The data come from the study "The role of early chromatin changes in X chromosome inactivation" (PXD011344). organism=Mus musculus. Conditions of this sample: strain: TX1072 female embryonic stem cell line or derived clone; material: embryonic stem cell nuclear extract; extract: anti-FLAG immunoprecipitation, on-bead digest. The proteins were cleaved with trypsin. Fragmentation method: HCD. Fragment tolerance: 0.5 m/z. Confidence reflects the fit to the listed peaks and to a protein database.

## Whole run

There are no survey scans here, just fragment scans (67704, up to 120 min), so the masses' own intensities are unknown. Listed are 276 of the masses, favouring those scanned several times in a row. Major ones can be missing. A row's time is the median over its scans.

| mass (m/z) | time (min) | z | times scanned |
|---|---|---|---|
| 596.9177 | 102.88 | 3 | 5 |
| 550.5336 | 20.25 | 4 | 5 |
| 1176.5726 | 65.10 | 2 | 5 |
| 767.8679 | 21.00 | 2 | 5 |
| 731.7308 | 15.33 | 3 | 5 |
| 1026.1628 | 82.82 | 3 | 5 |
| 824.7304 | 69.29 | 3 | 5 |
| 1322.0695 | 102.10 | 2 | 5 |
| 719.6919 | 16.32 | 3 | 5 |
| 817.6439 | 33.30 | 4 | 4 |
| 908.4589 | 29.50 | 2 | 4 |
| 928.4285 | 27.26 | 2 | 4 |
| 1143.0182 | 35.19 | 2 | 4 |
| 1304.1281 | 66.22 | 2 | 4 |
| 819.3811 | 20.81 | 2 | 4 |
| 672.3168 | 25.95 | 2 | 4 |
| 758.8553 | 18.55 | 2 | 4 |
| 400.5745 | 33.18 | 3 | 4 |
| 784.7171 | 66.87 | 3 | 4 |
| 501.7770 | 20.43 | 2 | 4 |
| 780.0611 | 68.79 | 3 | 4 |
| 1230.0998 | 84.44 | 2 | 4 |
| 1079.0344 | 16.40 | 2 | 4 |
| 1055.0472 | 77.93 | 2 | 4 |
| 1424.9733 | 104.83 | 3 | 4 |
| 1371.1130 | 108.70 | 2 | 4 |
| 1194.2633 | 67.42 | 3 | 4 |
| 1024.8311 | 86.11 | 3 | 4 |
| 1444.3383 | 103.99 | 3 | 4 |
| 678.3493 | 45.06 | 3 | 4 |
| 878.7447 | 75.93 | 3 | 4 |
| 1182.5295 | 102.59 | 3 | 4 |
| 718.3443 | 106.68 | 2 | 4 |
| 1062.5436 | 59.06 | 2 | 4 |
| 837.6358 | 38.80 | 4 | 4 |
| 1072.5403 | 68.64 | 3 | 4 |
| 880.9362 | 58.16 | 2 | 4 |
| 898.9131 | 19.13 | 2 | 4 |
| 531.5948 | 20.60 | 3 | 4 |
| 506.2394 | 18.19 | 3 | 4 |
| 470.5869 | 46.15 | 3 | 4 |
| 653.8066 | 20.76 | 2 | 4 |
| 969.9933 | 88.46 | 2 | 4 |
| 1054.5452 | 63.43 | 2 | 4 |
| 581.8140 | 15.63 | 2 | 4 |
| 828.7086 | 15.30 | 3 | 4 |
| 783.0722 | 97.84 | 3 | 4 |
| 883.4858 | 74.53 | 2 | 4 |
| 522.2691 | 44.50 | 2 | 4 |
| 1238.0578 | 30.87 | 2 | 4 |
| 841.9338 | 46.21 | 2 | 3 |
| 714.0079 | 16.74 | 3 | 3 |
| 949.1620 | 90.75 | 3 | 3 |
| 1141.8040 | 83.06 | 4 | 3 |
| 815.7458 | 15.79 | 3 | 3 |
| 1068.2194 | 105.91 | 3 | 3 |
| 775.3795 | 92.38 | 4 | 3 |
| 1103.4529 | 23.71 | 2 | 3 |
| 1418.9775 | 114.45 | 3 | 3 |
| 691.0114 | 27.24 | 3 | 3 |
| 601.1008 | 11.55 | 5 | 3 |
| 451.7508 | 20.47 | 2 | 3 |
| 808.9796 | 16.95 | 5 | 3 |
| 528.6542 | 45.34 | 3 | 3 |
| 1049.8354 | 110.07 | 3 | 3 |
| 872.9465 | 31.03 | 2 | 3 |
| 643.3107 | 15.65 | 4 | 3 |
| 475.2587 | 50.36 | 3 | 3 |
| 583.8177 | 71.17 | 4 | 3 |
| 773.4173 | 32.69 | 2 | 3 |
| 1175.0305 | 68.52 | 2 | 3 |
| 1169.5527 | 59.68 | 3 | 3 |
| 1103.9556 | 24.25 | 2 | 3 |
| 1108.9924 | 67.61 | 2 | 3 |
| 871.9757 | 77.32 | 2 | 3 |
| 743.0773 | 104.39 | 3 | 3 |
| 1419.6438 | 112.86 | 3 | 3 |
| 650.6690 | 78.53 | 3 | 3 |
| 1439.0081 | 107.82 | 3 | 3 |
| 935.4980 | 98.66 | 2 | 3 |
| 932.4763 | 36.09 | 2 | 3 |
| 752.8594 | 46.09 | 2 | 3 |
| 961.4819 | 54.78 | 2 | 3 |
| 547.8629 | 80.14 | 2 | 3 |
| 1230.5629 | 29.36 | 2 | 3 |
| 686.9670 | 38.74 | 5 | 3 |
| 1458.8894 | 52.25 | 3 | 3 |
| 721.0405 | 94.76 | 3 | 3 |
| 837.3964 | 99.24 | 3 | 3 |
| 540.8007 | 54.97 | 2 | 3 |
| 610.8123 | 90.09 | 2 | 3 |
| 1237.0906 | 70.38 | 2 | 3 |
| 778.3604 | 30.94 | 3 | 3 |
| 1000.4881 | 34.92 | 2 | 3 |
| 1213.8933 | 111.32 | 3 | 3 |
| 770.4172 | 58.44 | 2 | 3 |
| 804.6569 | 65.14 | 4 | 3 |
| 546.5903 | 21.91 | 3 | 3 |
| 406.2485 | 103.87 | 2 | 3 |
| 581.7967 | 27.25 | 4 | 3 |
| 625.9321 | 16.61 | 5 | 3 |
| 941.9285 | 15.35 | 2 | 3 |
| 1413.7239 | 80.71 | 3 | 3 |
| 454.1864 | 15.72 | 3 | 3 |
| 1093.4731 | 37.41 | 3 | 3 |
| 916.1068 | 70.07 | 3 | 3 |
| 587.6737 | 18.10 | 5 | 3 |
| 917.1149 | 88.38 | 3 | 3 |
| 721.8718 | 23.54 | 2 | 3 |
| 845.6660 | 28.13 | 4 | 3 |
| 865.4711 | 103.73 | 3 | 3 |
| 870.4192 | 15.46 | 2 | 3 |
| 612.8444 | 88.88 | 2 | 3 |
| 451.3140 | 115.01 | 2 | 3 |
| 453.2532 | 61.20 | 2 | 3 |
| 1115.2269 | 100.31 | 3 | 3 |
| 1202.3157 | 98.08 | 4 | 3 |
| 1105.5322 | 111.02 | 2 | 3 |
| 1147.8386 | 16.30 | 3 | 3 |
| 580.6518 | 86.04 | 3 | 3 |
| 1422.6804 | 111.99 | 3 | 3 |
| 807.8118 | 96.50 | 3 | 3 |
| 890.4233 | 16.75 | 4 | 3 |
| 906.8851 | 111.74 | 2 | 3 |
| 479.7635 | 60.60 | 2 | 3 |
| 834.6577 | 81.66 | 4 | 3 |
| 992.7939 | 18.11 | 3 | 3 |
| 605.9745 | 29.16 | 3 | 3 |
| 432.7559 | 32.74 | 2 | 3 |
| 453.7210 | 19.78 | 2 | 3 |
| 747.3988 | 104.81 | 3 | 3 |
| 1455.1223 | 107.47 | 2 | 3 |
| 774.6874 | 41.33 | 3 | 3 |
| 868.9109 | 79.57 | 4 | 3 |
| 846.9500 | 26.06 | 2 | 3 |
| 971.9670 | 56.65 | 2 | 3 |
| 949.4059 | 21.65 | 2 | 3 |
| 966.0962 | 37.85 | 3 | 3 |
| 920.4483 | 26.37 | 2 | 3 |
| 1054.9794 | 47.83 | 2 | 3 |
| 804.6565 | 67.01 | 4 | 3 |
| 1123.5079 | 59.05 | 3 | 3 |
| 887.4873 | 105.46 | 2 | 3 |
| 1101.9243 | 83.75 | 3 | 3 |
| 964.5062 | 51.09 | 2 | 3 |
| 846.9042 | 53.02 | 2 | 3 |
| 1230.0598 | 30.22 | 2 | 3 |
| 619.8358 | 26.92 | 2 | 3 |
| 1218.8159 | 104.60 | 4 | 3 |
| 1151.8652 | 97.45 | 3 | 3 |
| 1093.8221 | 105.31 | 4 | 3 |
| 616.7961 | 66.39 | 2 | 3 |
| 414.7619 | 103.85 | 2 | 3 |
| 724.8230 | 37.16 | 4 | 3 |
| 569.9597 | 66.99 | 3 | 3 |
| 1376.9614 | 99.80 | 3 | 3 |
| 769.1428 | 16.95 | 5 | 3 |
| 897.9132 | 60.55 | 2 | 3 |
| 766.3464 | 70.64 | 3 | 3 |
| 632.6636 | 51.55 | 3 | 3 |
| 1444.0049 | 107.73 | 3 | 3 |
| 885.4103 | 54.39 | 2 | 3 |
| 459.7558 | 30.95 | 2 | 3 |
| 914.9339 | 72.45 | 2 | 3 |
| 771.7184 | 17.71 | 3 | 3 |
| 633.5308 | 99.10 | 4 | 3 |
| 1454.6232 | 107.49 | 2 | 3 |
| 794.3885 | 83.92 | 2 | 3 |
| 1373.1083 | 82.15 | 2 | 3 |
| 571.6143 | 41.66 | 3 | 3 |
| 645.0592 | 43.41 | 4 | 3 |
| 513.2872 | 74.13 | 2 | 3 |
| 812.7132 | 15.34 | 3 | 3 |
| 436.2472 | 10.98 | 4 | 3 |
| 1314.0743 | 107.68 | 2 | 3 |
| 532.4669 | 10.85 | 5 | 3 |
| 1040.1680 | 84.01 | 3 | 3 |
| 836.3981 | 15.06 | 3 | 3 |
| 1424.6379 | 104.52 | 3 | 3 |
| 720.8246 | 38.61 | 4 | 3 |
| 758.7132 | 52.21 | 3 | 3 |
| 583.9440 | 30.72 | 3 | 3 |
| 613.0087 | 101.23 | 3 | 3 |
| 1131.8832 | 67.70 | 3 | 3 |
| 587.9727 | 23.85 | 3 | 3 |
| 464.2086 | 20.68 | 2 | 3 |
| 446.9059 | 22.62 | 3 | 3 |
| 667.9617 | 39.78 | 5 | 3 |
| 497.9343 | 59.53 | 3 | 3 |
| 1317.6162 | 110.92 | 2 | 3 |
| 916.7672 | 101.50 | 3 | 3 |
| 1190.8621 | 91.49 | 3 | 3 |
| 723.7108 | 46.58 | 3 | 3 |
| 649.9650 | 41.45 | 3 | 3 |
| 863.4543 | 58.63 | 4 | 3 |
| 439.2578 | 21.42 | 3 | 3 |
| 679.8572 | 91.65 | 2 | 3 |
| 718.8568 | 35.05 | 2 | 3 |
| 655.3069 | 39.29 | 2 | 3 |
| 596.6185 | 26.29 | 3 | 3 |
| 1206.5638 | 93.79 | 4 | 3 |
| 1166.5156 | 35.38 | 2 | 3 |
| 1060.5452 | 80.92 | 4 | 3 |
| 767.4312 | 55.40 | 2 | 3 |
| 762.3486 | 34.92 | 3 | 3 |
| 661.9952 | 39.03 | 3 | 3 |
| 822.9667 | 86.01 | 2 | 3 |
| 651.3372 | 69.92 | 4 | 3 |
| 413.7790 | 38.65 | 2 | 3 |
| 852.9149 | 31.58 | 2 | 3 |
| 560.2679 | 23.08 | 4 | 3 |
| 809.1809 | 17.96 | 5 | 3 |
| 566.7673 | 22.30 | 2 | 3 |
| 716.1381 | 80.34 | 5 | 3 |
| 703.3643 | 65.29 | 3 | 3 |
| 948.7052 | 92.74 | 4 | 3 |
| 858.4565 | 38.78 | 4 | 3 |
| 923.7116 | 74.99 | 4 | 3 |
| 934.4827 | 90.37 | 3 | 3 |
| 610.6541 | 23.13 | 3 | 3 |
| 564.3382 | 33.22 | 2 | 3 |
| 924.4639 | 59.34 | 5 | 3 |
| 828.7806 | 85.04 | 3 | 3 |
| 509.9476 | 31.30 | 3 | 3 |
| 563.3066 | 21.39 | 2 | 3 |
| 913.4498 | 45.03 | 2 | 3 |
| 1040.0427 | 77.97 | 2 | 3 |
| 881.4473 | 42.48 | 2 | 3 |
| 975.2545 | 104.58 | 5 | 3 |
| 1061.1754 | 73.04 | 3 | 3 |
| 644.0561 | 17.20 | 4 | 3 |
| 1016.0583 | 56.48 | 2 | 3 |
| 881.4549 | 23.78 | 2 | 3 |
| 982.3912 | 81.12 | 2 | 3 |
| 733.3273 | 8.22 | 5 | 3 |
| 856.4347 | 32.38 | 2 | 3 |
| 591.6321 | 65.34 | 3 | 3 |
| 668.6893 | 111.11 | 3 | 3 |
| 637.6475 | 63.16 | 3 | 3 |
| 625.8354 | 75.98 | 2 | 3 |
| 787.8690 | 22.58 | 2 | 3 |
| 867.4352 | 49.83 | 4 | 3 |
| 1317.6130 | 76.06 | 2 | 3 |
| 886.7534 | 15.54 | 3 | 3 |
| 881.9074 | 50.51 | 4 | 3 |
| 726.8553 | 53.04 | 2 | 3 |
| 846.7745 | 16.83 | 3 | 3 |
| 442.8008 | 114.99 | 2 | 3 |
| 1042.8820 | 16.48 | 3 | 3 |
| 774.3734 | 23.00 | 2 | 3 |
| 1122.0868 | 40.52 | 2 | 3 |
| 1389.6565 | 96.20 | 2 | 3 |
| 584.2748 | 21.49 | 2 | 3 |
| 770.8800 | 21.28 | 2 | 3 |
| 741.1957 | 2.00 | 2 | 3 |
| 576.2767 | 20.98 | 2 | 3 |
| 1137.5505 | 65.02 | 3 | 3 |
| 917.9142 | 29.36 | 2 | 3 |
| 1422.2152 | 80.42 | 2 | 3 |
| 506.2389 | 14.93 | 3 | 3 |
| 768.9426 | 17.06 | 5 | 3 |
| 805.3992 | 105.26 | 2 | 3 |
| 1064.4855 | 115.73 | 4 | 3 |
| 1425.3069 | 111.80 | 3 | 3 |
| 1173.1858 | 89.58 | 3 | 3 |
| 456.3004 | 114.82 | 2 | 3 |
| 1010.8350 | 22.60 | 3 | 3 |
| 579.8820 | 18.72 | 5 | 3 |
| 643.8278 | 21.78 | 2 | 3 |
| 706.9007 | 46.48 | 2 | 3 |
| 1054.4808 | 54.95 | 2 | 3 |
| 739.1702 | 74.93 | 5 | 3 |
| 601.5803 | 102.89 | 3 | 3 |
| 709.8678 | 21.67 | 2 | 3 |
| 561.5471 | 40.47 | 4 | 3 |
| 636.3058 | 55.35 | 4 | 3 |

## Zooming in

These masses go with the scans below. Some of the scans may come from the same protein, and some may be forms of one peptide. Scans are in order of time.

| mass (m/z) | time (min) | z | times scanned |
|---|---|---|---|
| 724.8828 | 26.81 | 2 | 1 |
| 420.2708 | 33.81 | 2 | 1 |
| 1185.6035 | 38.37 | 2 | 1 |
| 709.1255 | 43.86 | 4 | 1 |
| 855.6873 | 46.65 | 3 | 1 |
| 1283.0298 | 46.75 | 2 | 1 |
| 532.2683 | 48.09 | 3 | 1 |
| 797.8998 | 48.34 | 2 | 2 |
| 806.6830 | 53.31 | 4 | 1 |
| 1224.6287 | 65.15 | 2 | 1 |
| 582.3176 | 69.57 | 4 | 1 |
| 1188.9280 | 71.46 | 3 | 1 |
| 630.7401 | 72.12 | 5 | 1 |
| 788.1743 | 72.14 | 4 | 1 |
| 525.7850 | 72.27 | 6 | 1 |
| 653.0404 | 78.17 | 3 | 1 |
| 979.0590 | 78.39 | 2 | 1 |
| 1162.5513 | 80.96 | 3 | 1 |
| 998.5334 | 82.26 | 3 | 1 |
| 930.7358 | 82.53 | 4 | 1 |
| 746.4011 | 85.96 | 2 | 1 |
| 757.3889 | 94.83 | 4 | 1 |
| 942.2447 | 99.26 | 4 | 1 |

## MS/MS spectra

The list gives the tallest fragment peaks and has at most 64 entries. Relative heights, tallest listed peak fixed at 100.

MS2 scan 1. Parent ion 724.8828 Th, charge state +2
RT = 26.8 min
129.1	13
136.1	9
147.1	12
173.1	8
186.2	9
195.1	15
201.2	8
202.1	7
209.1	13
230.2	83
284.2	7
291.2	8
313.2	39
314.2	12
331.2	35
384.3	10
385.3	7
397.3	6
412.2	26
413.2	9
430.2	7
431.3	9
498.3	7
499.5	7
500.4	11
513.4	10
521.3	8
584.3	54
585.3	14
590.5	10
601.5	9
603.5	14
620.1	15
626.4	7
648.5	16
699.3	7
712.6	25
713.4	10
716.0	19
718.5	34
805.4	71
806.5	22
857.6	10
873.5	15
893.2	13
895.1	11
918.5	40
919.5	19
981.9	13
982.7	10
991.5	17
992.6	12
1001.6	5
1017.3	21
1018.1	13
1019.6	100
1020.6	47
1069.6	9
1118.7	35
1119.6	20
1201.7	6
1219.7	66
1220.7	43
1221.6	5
Identified fragments: y1-H2O (129.1) | y1 (147.1) | b2 (230.2) | b3-H2O (313.2) | b3 (331.2) | b4-H2O (412.2) | b4 (430.2) | y4 (431.3) | b5-H2O (513.4) | y12-H2O++ (601.5) | y6 (603.5) | b6-H2O (626.4) | p-H2O++ (716.0) | y7 (718.5) | y8 (805.4) | y8 13C (806.5) | y9 (918.5) | y9 13C (919.5) | y10 (1019.6) | y10 13C (1020.6) | y11 (1118.7) | y11 13C (1119.6) | y12-H2O (1201.7) | y12 (1219.7) | y12 13C (1220.7)
Peptide call: TQTVTISDTANAVK, confident

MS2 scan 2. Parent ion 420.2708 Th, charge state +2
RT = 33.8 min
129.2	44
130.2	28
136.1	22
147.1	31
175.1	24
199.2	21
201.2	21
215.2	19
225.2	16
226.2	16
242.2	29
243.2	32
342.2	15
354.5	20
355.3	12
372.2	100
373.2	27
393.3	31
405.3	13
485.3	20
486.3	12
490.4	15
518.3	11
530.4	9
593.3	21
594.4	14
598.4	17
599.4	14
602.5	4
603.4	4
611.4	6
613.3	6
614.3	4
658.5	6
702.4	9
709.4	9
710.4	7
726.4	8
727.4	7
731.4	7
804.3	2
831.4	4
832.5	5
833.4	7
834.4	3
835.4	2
Identified fragments: y1-H2O (129.2) | y1 (147.1) | y2-NH3 (201.2) | b2-NH3 (225.2) | b2 (242.2) | y5++ (243.2) | b3 (355.3) | y4 (372.2) | y4 13C (373.2) | y5 (485.3) | y6 (598.4) | y7-NH3 (709.4) | y7 (726.4)
Peptide call: LQIIPGAK, probable

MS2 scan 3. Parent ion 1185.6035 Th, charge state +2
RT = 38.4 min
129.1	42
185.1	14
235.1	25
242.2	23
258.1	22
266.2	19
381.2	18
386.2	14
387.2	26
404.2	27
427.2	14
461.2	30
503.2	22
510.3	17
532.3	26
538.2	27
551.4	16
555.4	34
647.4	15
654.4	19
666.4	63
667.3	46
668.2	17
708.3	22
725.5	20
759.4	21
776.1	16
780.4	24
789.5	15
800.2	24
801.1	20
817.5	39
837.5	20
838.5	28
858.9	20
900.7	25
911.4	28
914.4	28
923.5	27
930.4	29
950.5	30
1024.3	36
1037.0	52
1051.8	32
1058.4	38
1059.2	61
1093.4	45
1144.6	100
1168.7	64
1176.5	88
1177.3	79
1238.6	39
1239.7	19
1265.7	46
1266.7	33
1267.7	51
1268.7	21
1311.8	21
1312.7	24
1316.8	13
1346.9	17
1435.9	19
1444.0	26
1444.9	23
Identified fragments: y1-H2O (129.1) | b2 (185.1) | y2-H2O (258.1) | y3-H2O (386.2) | y3-NH3 (387.2) | y3 (404.2) | y4 (503.2) | b5-NH3 (538.2) | b5 (555.4) | y5 (666.4) | y6 (780.4) | a7 (789.5) | b7 (817.5) | b8-NH3 (914.4) | y18++ (1093.4) | p-H2O++ (1176.5) | y10 (1238.6) | y10 13C (1239.7)
Peptide call: ALLKEFDNSLSNKENYVQEK picked at isotope +1, probable

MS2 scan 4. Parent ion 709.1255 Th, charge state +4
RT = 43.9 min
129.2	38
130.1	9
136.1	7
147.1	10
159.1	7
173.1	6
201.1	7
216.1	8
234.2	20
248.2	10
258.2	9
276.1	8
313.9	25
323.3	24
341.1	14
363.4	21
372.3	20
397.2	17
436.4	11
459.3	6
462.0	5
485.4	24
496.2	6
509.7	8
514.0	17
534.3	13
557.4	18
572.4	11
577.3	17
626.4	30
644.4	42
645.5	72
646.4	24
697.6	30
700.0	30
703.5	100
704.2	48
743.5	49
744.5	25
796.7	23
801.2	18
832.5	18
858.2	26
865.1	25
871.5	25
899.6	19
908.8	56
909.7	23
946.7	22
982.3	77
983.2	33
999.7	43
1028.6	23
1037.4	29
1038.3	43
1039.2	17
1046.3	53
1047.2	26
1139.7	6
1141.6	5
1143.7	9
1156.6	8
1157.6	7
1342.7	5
Identified fragments: y1-H2O (129.2) | y1 (147.1) | b2 (258.2) | b9++ (436.4) | b10++ (509.7) | y14+++ (534.3) | b6 (557.4) | y10++ or y15+++ (572.4) | b7-H2O (626.4) | b7 (644.4) | y6 (645.5) | y6 13C (646.4) | b8 (743.5) | b8 13C (744.5) | b22+++ or y21-H2O+++ (796.7) | y15++ (858.2) | b9 (871.5) | y16-H2O++ (899.6) | y16++ (908.8) | y17++ (982.3) | b19++ (1038.3) | y18++ (1046.3) | y10 or b21++ (1143.7)
Peptide call: TRGGGQSVQFTDIETLKQELPTGSRK, confident

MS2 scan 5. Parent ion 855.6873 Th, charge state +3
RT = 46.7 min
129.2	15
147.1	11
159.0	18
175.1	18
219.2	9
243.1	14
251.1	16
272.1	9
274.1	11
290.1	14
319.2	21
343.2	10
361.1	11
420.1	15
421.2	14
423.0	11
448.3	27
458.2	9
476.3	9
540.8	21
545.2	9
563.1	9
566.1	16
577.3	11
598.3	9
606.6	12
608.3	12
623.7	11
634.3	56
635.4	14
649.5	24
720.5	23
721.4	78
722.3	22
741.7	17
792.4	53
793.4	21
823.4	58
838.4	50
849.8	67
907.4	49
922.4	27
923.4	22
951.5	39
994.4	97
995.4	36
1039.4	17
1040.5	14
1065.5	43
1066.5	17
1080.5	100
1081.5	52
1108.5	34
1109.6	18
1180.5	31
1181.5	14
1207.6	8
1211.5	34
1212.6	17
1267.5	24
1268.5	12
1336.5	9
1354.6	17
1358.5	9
Identified fragments: y1 (175.1) | b2 (251.1) | y3 (319.2) | y4 (448.3) | b8++ (476.3) | b9++ (540.8) | y5 (577.3) | b10++ (606.6) | b5 (608.3) | y6 (634.3) | y6 13C (635.4) | y7 (721.4) | y7 13C (722.3) | y8 (792.4) | y8 13C (793.4) | b7 (838.4) | p-H2O+++ (849.8) | y9 (907.4) | b8 (951.5) | y10 (994.4) | y10 13C (995.4) | y11 (1065.5) | y11 13C (1066.5) | b9 (1080.5) | b9 13C (1081.5) | y12 (1180.5) | y12 13C (1181.5) | b10 (1211.5) | b10 13C (1212.6) | y13 (1267.5) | y13 13C (1268.5) | y14-H2O (1336.5) | y14 (1354.6)
Peptide call: IHDLEDDLEMSSDASDASGEEGSR, confident

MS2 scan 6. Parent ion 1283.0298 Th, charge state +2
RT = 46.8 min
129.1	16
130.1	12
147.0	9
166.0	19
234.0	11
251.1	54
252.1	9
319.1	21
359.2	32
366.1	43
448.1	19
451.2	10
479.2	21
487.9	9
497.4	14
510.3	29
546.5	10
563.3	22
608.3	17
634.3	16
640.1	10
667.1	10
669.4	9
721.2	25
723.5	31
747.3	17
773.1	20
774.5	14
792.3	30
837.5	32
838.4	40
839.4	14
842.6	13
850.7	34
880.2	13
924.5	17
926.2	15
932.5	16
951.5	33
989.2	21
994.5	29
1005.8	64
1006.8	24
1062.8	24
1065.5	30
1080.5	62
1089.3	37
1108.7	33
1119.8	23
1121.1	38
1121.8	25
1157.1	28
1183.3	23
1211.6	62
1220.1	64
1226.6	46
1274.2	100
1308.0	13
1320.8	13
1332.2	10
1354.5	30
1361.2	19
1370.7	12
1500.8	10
The same neutral mass as scan 5, at another charge and at about the same time. The peaks in common include scan 5's y3, y4, y6, y7, y8, y10, y11 and y14.
Identified fragments: b2 (251.1) | y3 (319.1) | b3 (366.1) | y4 (448.1) | a4 (451.2) | b4 (479.2) | b5 (608.3) | y6 (634.3) | y7 (721.2) | b6 (723.5) | y8 (792.3) | b7 (838.4) | b7 13C (839.4) | b8 (951.5) | y10 (994.5) | y11 (1065.5) | b9 (1080.5) | b10 (1211.6) | y23++ (1226.6) | p-H2O++ (1274.2) | y14 (1354.5) | b13 (1500.8)
Peptide call: IHDLEDDLEMSSDASDASGEEGSR, confident

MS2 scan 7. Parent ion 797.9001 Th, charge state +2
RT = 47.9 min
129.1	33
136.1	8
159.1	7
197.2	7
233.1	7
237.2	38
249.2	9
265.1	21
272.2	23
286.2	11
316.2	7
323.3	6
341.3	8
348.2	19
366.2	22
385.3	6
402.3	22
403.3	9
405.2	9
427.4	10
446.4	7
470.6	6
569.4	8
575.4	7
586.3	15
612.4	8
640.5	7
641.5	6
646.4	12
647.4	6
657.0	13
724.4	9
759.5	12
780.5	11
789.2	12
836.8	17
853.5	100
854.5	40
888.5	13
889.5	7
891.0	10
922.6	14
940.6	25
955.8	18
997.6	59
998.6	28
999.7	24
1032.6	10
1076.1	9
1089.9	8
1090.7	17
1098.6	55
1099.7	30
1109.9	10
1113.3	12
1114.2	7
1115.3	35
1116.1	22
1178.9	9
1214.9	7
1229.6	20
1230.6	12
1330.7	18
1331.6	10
Identified fragments: imm(Y) (136.1) | a2 (237.2) | b2 (265.1) | y2 (272.2) | b3-H2O (348.2) | b3 (366.2) | y3 (385.3) | y9++ (427.4) | y6 (612.4) | y14-H2O++ (657.0) | b7-H2O (724.4) | p-H2O++ (789.2) | y9 (853.5) | y9 13C (854.5) | y10-H2O (922.6) | y10 (940.6) | y11 (997.6) | y11 13C (998.6) | y12 (1098.6) | y12 13C (1099.7) | y13 (1229.6) | y13 13C (1230.6) | y14 (1330.7) | y14 13C (1331.6)
Peptide call: TYTMTGSPGSGGLLPR, confident

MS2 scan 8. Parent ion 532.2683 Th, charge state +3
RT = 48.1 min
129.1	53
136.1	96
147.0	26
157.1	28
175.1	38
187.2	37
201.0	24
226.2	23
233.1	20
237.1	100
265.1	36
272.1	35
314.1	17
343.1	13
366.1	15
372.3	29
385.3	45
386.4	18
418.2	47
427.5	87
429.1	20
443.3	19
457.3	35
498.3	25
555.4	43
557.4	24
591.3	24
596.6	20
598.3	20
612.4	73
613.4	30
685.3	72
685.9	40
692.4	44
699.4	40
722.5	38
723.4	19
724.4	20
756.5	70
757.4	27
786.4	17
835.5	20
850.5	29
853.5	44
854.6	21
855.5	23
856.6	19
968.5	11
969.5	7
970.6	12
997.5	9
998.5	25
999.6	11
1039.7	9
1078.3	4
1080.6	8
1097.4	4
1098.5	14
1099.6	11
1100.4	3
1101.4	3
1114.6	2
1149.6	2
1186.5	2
The same neutral mass as scan 7, at another charge and at about the same time. The peaks in common include that scan's b3, y2, y3, y6, y9, y9++, y11 and y12.
Identified fragments: imm(Y) (136.1) | y1-H2O (157.1) | y1 (175.1) | a2 (237.1) | b2 (265.1) | y2 (272.1) | b3 (366.1) | y3 (385.3) | y9++ (427.5) | y4 (498.3) | y5 (555.4) | b5 (598.3) | y6 (612.4) | y6 13C (613.4) | y7 (699.4) | b7-H2O (724.4) | y8 (756.5) | y8 13C (757.4) | y9-H2O (835.5) | y9 (853.5) | y9 13C (854.6) | y11 (997.5) | y12-H2O (1080.6) | b12 (1097.4) | y12 (1098.5) | y12 13C (1099.6)
Peptide call: TYTMTGSPGSGGLLPR, confident

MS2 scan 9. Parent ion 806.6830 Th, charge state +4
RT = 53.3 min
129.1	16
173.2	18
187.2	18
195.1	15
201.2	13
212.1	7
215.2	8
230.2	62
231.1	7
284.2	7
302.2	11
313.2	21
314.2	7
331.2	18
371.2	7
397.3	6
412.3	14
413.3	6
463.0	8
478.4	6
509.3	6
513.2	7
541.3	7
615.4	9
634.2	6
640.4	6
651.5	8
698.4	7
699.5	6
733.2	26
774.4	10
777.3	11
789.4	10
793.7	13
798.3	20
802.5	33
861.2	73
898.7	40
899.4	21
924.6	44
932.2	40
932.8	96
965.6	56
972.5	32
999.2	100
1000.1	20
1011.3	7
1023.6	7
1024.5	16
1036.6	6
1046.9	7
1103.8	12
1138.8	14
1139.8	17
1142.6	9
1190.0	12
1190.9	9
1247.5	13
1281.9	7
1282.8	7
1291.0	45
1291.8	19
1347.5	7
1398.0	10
Identified fragments: y1-H2O (129.1) | b2-H2O (212.1) | b2 (230.2) | b3-H2O (313.2) | b3 (331.2) | b4-H2O (412.3) | y8++ (463.0) | y4 (478.4) | y5 (615.4) | y11++ (634.2) | y19+++ (698.4) | y13++ (733.2) | y14++ (789.4) | y22+++ (793.7) | p-H2O++++ (802.5) | y24+++ (861.2) | y25+++ (898.7) | y8 (924.6) | y26+++ (932.2) | y27+++ (965.6) | y28+++ (999.2) | y18++ (1011.3) | y9 (1023.6) | y19++ (1046.9) | y20++ (1103.8) | y10 (1138.8) | y22++ (1190.0) | y23++ (1247.5) | y24-H2O++ (1281.9) | y24++ (1291.0) | y25++ (1347.5) | y26++ (1398.0)
Peptide call: TQTVTISDTANAVKSEIPTKDVPIVHTETK, confident

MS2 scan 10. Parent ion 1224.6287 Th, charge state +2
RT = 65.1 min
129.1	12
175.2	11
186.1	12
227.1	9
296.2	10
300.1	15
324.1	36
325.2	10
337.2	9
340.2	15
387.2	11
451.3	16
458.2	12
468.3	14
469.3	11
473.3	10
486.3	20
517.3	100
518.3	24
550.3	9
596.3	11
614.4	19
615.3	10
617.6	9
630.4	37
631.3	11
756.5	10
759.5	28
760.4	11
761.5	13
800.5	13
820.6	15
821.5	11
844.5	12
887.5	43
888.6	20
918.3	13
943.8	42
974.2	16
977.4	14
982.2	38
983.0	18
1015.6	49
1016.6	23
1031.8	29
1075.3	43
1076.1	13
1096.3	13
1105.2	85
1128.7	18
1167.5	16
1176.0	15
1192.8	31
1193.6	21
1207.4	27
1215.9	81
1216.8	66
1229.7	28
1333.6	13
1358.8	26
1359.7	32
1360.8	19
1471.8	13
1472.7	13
Identified fragments: y1 (175.2) | b4 (300.1) | b5 (387.2) | a6 (458.2) | b6-H2O (468.3) | b6 (486.3) | y5 (517.3) | y5 13C (518.3) | b7-H2O (596.3) | b7 (614.4) | b7 13C (615.3) | y6 (630.4) | y6 13C (631.3) | y7 (759.5) | y7 13C (760.4) | b8 (761.5) | b9-H2O or y15++ (844.5) | y8 (887.5) | y8 13C (888.6) | b10 (977.4) | y17++ (982.2) | y9 (1015.6) | y9 13C (1016.6) | y18++ (1031.8) | y19++ (1075.3) | y10 (1128.7) | p-H2O++ (1215.9) | y11 (1229.7) | y12 (1358.8) | y13 (1471.8) | y13 13C (1472.7)
Peptide call: GGGQSVQFTDIETLKQELPTGSR, probable

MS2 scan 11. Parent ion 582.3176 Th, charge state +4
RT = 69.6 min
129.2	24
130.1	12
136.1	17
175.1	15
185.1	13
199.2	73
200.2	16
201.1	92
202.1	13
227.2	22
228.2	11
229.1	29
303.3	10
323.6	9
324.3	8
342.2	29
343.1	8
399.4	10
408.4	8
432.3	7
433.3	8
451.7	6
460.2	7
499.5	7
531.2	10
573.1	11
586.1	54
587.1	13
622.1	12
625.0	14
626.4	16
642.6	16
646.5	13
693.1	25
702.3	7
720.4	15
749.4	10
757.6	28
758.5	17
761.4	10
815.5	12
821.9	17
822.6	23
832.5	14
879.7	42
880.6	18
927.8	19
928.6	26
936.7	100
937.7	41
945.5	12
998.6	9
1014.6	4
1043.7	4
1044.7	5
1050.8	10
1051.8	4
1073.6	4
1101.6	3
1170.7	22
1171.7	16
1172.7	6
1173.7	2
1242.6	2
Identified fragments: y1 (175.1) | a2 (199.2) | b2 (227.2) | y2 (303.3) | b3 (342.2) | y3 (432.3) | y10++ (586.1) | y16+++ (625.0) | y11++ (642.6) | y5 (646.5) | y12++ (693.1) | y13++ (757.6) | y6 (761.4) | y7-NH3 (815.5) | y14++ (821.9) | y7 (832.5) | y15++ (879.7) | y16++ (936.7) | y8 (945.5) | b9 (1043.7) | y18++ (1050.8) | y9 (1073.6) | y10 (1170.7) | y10 13C (1171.7)
Peptide call: LLDINDEETLPKLADTLEKR, confident

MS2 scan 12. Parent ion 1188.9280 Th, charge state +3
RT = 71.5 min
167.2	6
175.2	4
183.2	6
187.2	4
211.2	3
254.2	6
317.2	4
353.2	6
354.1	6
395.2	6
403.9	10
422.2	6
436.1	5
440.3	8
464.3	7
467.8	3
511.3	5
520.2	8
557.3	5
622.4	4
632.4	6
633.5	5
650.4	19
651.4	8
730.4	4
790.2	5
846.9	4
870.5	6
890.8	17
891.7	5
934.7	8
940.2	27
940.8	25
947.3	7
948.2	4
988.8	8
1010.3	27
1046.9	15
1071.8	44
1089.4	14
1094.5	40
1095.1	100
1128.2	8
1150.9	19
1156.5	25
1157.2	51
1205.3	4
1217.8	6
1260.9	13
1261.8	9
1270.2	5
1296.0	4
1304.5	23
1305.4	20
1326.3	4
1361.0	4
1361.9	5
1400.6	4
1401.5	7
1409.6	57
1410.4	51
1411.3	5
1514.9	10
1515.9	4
Identified fragments: y1 (175.2) | b2 (187.2) | b4-H3PO4 (353.2) | b3 (354.1) | y6++ (403.9) | b5-H3PO4 (440.3) | y7++ (467.8) | y8++ (511.3) | b5-H2O (520.2) | b7-H3PO4 (650.4) | b7-H3PO4 13C (651.4) | y13++ (790.2) | y14++ (846.9) | y15++ (890.8) | y7 (934.7) | y25+++ (940.2) | y18++ (1046.9) | b22++ (1150.9) | p-H3PO4+++ (1156.5) | y22++ (1260.9) | y23++ (1304.5) | y24++ (1361.0) | y25++ (1409.6)
Peptide call: SVS(ph)PSPLPLSSNNIAQISNGQQLMSQPQLHRR, likely / SVSPS(ph)PLPLSSNNIAQISNGQQLMSQPQLHRR, unlikely
The peaks do not settle the modification site.

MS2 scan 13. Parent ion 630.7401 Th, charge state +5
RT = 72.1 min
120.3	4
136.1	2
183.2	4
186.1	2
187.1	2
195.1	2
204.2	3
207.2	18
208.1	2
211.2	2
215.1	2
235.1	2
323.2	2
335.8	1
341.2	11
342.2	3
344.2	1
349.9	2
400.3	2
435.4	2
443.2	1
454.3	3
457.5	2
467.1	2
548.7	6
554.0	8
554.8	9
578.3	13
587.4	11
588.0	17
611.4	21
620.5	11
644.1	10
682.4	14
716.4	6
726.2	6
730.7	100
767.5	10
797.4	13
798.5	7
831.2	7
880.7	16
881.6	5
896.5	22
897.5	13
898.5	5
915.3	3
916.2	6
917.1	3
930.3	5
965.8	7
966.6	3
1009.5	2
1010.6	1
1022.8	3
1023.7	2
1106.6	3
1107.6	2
Identified fragments: imm(F) (120.3) | y2-H2O (186.1) | y2 (204.2) | y3 (341.2) | b6++ (349.9) | y4 (454.3) | y10++ (554.0) | b15+++ (587.4) | b16+++ (620.5) | y6 (682.4) | y7 (797.4) | y7 13C (798.5) | b14++ (831.2) | b15++ (880.7) | y8 (896.5) | y8 13C (897.5) | b16++ (930.3) | y9 (1009.5) | b18++ (1022.8) | y10 (1106.6) | y10 13C (1107.6)
Peptide call: RVFGTHTTQKELFDVVANPLVDDLIHGK, confident

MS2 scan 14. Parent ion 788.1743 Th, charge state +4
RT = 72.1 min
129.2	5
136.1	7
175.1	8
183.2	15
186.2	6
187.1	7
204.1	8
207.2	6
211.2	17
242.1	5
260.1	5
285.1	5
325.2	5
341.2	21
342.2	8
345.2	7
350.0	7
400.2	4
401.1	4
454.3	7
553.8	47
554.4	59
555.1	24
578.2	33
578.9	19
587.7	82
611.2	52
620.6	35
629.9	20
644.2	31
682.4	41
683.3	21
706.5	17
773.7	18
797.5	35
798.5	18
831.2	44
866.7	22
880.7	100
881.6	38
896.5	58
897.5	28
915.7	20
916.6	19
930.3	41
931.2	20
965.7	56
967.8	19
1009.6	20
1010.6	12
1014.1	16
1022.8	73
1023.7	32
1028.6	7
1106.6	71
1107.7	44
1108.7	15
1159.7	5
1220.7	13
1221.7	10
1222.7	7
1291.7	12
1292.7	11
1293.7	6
The same neutral mass as scan 13, at another charge and at about the same time. The peaks in common include scan 13's y3, y4, y6, y7, y8, y9, y10 and y10++.
Identified fragments: y2-H2O (186.2) | y2-NH3 (187.1) | y2 (204.1) | y3 (341.2) | b6++ (350.0) | b7++ (400.2) | y4 (454.3) | y10++ (553.8) | b15+++ (587.7) | y11++ (611.2) | b16+++ (620.6) | b17+++ (644.2) | y6 (682.4) | y6 13C (683.3) | b13++ (773.7) | y7 (797.5) | y7 13C (798.5) | b14++ (831.2) | b15++ (880.7) | y8 (896.5) | y8 13C (897.5) | b16++ (930.3) | b17++ or y26+++ (965.7) | y9 (1009.6) | b18++ (1022.8) | b9 (1028.6) | y10 (1106.6) | y10 13C (1107.7) | y11 (1220.7) | y11 13C (1221.7) | y12 (1291.7) | y12 13C (1292.7)
Peptide call: RVFGTHTTQKELFDVVANPLVDDLIHGK, confident

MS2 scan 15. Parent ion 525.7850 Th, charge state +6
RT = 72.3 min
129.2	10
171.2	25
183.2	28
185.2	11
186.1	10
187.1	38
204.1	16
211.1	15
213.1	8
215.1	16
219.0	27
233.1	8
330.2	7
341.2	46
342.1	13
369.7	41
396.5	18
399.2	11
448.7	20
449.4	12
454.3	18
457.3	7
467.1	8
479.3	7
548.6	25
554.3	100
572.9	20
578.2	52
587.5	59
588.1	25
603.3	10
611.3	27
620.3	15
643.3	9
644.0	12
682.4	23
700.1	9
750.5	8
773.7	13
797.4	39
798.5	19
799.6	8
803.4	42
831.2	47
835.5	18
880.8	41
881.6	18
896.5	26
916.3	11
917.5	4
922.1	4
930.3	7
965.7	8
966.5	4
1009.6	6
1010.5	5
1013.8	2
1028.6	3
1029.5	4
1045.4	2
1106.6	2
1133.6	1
Same neutral mass as scan 14, in a different charge state and at about the same time. Shared peaks include scan 14's y2, y3, y4, y6, y7, y8, y9 and y10.
Identified fragments: a1 or y1-H2O (129.2) | y3++ (171.2) | y2-NH3 (187.1) | y2 (204.1) | y3 (341.2) | y7++ (399.2) | y8++ (448.7) | y4 (454.3) | b14+++ or y10++ (554.3) | b15+++ (587.5) | b11++ (643.3) | y6 (682.4) | b12++ (700.1) | b13++ (773.7) | y7 (797.4) | y7 13C (798.5) | y15++ (803.4) | b14++ (831.2) | b15++ (880.8) | y8 (896.5) | b16++ (930.3) | y9 (1009.6) | b9 (1028.6) | y10 (1106.6)
Peptide call: RVFGTHTTQKELFDVVANPLVDDLIHGK, confident

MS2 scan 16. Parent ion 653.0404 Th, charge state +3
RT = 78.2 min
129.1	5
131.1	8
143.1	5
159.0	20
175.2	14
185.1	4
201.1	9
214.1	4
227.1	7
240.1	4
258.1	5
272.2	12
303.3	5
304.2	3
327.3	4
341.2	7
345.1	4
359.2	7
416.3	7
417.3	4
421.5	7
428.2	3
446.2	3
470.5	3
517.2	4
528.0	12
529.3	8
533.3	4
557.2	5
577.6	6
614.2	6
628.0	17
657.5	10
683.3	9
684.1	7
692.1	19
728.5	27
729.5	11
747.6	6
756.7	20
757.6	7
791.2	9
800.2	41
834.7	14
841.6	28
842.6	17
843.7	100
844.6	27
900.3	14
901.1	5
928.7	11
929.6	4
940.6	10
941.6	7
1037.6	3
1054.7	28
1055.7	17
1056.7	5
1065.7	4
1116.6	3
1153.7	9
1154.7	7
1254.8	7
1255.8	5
Identified fragments: a2 (131.1) | b2 (159.0) | y1 (175.2) | b3 (272.2) | y2 (303.3) | b4-H2O (341.2) | b4 (359.2) | y3 (416.3) | b5-H2O (428.2) | b5 (446.2) | y9++ (528.0) | y4 (529.3) | y10++ (577.6) | y11++ (628.0) | y5 (657.5) | y12++ (692.1) | y6 (728.5) | y6 13C (729.5) | y13-H2O++ (747.6) | y13++ (756.7) | y14-H2O++ (791.2) | y14++ (800.2) | y15-H2O++ (834.7) | y7 (841.6) | y7 13C (842.6) | y15++ (843.7) | y16++ (900.3) | y17++ (928.7) | y8 (940.6) | y8 13C (941.6) | y9 (1054.7) | y9 13C (1055.7) | b11 (1116.6) | y10 (1153.7) | y10 13C (1154.7) | y11 (1254.8) | y11 13C (1255.8)
Peptide call: TGLSSEQTVNVLAQILKR, confident

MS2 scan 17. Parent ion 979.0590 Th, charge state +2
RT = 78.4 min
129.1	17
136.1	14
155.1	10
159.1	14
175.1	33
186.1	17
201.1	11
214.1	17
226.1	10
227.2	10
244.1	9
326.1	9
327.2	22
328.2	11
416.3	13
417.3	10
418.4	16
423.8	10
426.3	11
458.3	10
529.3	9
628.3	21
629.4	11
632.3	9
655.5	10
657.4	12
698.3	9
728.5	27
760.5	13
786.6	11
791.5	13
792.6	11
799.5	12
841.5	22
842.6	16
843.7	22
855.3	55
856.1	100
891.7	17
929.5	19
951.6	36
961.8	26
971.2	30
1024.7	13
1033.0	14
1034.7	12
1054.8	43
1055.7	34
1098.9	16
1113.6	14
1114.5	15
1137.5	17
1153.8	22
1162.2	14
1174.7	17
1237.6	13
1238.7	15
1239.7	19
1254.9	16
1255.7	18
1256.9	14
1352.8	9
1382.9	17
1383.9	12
Same neutral mass as scan 16, in a different charge state and at about the same time. Recurring here: scan 16's y4, y5, y6, y7, y9, y10, y11 and y15++.
Identified fragments: b2 (159.1) | y1 (175.1) | a3 (244.1) | y3 (416.3) | a5 (418.4) | y4 (529.3) | y5 (657.4) | y6 (728.5) | y7 (841.5) | y15++ (843.7) | y9 (1054.8) | y9 13C (1055.7) | y10 (1153.8) | y11 (1254.9) | y12 (1382.9) | y12 13C (1383.9)
Peptide call: TGLSSEQTVNVLAQILKR, confident

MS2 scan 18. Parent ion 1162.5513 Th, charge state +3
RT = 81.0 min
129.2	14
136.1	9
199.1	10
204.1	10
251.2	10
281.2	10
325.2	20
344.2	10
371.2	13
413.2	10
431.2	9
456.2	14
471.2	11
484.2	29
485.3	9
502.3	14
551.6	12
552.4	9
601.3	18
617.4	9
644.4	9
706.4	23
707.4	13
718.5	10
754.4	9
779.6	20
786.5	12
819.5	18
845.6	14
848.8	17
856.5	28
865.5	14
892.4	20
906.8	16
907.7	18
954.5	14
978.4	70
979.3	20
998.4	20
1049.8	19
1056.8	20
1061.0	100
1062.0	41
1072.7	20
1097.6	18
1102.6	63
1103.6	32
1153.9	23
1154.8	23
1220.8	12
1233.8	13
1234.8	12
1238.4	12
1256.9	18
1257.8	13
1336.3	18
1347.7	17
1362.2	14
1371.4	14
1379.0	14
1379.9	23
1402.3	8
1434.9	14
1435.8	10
Identified fragments: imm(Y) (136.1) | y6++ (325.2) | b3 (344.2) | b4-H2O (413.2) | b4 (431.2) | b5-H2O (484.2) | b5-H2O 13C (485.3) | b5 (502.3) | b6 (601.3) | y11++ (617.4) | y7 (706.4) | y7 13C (707.4) | y14++ (779.6) | b8 (786.5) | y8 (819.5) | b9-NH3 (856.5) | b21-H2O++ (1061.0) | y10 (1102.6) | y10 13C (1103.6) | y11 (1233.8) | y11 13C (1234.8) | y23++ (1256.9) | y12 (1347.7)
Peptide call: DDLSAVQGSTPYTHSNPGTPINMPWLGSTQTGR, confident

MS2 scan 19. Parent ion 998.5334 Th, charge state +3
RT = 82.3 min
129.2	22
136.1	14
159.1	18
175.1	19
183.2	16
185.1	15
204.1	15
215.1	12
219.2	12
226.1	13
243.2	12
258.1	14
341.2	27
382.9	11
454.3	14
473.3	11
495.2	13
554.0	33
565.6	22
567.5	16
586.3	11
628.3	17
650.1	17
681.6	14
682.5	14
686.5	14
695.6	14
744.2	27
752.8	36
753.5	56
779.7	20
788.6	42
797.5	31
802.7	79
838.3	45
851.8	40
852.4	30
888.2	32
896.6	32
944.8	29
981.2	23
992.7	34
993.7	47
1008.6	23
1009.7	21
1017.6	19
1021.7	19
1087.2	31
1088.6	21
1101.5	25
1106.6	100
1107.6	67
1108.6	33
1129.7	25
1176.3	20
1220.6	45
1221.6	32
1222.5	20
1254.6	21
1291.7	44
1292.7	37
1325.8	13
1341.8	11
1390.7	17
Relative to scan 13, this peptide measures about 156.09 Da lighter. Recurring here: scan 13's y2, y3, y4, y7, y8, y10 and y10++. Shifted by that mass, divided by the ion's charge: scan 13's b14++ to 752.8 (b13++ here), b15++ to 802.7 (b14++ here), b16++ to 851.8 (b15++ here), b18++ to 944.8 (b17++ here).
Identified fragments: y1-H2O (129.2) | y2 (204.1) | a2 (219.2) | y3 (341.2) | y4 (454.3) | y10++ (554.0) | b10++ (565.6) | y5 (567.5) | b12++ (695.6) | b13++ (752.8) | y7 (797.5) | b14++ (802.7) | b15++ (851.8) | y8 (896.6) | b17++ (944.8) | p-H2O+++ (992.7) | y10-H2O (1088.6) | y10 (1106.6) | y10 13C (1107.6) | b10 (1129.7) | y21++ (1176.3) | y11 (1220.6) | y11 13C (1221.6) | y12 (1291.7) | y12 13C (1292.7) | y13 (1390.7)
Peptide call: VFGTHTTQKELFDVVANPLVDDLIHGK, confident

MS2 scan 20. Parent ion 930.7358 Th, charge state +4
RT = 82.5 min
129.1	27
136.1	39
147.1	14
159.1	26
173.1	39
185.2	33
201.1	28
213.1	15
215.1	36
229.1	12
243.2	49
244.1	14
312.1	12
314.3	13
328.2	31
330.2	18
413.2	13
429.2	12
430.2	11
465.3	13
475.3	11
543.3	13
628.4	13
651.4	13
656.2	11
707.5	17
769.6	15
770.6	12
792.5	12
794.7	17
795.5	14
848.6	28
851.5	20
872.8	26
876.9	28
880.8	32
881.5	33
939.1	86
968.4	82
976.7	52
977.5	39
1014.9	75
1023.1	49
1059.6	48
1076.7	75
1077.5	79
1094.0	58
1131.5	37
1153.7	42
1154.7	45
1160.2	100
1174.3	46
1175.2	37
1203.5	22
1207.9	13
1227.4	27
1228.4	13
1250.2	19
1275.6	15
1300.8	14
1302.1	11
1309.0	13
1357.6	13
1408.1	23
Identified fragments: imm(Y) (136.1) | a2 (185.2) | b2 (213.1) | b3 (328.2) | y4-NH3 (429.2) | y5 (543.3) | a6 (628.4) | b6 or y6 (656.2) | y22+++ (769.6) | y15++ (794.7) | y24+++ (872.8) | b24+++ (880.8) | y26+++ (939.1) | y20++ (1076.7) | y30+++ (1094.0) | y22++ (1153.7) | y33+++ (1207.9) | y23++ (1227.4) | y24++ (1309.0) | y26++ (1408.1)
Peptide call: VIDLSQYSPTYFGPEHAQVLSGHLLHSSLPGLTR, probable

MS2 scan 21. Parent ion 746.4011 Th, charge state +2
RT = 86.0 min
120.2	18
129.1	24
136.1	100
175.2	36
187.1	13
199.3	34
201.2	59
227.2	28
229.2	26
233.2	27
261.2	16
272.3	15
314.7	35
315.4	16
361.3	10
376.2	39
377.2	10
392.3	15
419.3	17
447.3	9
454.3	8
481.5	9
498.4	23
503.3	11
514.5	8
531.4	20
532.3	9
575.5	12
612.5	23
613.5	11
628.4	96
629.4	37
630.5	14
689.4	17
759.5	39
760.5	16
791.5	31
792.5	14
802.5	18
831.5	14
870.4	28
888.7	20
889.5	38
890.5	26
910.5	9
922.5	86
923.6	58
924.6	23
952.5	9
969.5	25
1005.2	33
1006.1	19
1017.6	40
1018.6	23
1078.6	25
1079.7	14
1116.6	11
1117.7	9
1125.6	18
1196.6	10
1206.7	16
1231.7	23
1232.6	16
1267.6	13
Identified fragments: imm(F) (120.2) | y1 (175.2) | a2 (233.2) | b2 (261.2) | y2 (272.3) | b3 (376.2) | b3 13C (377.2) | y3 (419.3) | a4 (447.3) | y5 (575.5) | y6 (689.4) | y7 (802.5) | y8 (889.5) | y8 13C (890.5) | y9 (1017.6) | y9 13C (1018.6) | y10 (1116.6) | y10 13C (1117.7) | y11 (1231.7) | y11 13C (1232.6)
Peptide call: LFDVQSLNGVFPR, confident

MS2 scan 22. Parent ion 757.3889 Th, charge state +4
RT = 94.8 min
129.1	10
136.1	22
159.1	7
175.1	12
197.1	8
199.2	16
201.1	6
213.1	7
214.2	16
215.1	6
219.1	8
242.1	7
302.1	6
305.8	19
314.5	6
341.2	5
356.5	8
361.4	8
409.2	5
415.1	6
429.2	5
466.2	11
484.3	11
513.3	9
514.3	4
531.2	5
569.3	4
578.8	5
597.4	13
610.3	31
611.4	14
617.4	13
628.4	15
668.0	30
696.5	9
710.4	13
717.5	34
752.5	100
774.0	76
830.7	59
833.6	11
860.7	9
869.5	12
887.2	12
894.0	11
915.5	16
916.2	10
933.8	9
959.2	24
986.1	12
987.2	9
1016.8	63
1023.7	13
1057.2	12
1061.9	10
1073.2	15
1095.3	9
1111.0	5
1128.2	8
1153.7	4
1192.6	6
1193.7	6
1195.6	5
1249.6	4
Identified fragments: none
Peptide call: no peptide assigned

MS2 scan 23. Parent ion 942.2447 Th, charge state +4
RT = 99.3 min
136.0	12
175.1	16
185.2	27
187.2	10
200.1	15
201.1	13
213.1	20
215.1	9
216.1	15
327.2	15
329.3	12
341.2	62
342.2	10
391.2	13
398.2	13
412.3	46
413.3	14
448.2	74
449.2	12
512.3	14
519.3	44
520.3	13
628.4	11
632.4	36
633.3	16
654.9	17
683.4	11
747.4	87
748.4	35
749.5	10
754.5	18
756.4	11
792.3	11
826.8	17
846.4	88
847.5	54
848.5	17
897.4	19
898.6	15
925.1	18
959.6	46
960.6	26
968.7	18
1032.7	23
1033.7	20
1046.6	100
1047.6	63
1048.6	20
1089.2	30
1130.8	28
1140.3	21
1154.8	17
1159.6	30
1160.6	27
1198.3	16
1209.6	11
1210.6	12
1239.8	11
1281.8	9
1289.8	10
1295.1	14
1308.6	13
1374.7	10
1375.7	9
Identified fragments: y1 (175.1) | a2 (185.2) | b2 (213.1) | b3 (341.2) | y3 (391.2) | b4 (412.3) | b4 13C (413.3) | y4 (448.2) | y4 13C (449.2) | y5 (519.3) | y5 13C (520.3) | y6 (632.4) | y6 13C (633.3) | y7 (747.4) | y7 13C (748.4) | y8 (846.4) | y8 13C (847.5) | y9 (959.6) | y9 13C (960.6) | b18++ (968.7) | b19++ (1032.7) | y10 (1046.6) | y10 13C (1047.6) | b20++ (1089.2) | b21-H2O++ (1130.8) | y11 (1159.6) | y11 13C (1160.6) | b12 (1209.6) | b23++ (1239.8) | b13 (1308.6) | y13 (1374.7) | y13 13C (1375.7)
Peptide call: LVQAPLDADGDNVLQEKEQITISQLSLVDLAGSER picked at isotope +1, probable

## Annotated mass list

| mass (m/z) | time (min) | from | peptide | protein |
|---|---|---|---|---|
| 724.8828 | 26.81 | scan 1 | TQTVTISDTANAVK | Epb41 |
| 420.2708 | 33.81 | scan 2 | LQIIPGAK | Dmxl1 |
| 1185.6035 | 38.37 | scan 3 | ALLKEFDNSLSNKENYVQEK picked at isotope +1 | Kif23 |
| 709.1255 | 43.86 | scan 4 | TRGGGQSVQFTDIETLKQELPTGSRK | Kif23 |
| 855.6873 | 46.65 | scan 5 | IHDLEDDLEMSSDASDASGEEGSR | Gtf2f1 |
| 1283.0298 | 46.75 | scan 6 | IHDLEDDLEMSSDASDASGEEGSR | Gtf2f1 |
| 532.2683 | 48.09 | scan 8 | TYTMTGSPGSGGLLPR | Kif23 |
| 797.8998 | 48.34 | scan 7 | TYTMTGSPGSGGLLPR | Kif23 |
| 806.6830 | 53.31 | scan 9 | TQTVTISDTANAVKSEIPTKDVPIVHTETK | Epb41 |
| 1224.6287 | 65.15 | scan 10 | GGGQSVQFTDIETLKQELPTGSR | Kif23 |
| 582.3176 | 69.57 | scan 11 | LLDINDEETLPKLADTLEKR | Kif23 |
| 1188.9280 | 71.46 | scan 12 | SVS(ph)PSPLPLSSNNIAQISNGQQLMSQPQLHRR (site uncertain) | Kif23 |
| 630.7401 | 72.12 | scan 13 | RVFGTHTTQKELFDVVANPLVDDLIHGK | Kif23 |
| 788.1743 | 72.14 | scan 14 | RVFGTHTTQKELFDVVANPLVDDLIHGK | Kif23 |
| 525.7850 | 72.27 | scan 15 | RVFGTHTTQKELFDVVANPLVDDLIHGK | Kif23 |
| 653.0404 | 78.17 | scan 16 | TGLSSEQTVNVLAQILKR | Gtf2f1 |
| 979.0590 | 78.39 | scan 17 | TGLSSEQTVNVLAQILKR | Gtf2f1 |
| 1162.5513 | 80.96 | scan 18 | DDLSAVQGSTPYTHSNPGTPINMPWLGSTQTGR | Dmxl1 |
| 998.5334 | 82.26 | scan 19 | VFGTHTTQKELFDVVANPLVDDLIHGK | Kif23 |
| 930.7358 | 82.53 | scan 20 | VIDLSQYSPTYFGPEHAQVLSGHLLHSSLPGLTR | Dmxl1 |
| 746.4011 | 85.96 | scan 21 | LFDVQSLNGVFPR | Cep70 |
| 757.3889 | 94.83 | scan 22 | unlabelled | - |
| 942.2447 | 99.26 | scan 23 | LVQAPLDADGDNVLQEKEQITISQLSLVDLAGSER picked at isotope +1 | Kif23 |

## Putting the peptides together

- Scans 1 and 9: 2 peptides of Protein 4.1 (Epb41, P48193). These scans cover residues 728-757 of its 858 residues.
- Scans 2, 18 and 20: 3 peptides of DmX-like protein 1 (Dmxl1, Q6PNC0). These scans cover residues 47-54, 1468-1501 and 2688-2720 of its 3013 residues.
- Scans 3, 4, 7, 8, 10, 11, 12, 13, 14, 15, 19 and 23: 9 peptides of Kinesin-like protein KIF23 (Kif23, E9Q5G3). These scans cover residues 77-104, 119-134, 309-343, 486-505, 525-544, 683-714 and 876-901 of its 953 residues.
- Scans 5, 6, 16 and 17: 2 peptides of General transcription factor IIF subunit 1 (Gtf2f1, Q3THK3). These scans cover residues 207-230 and 473-490 of its 508 residues.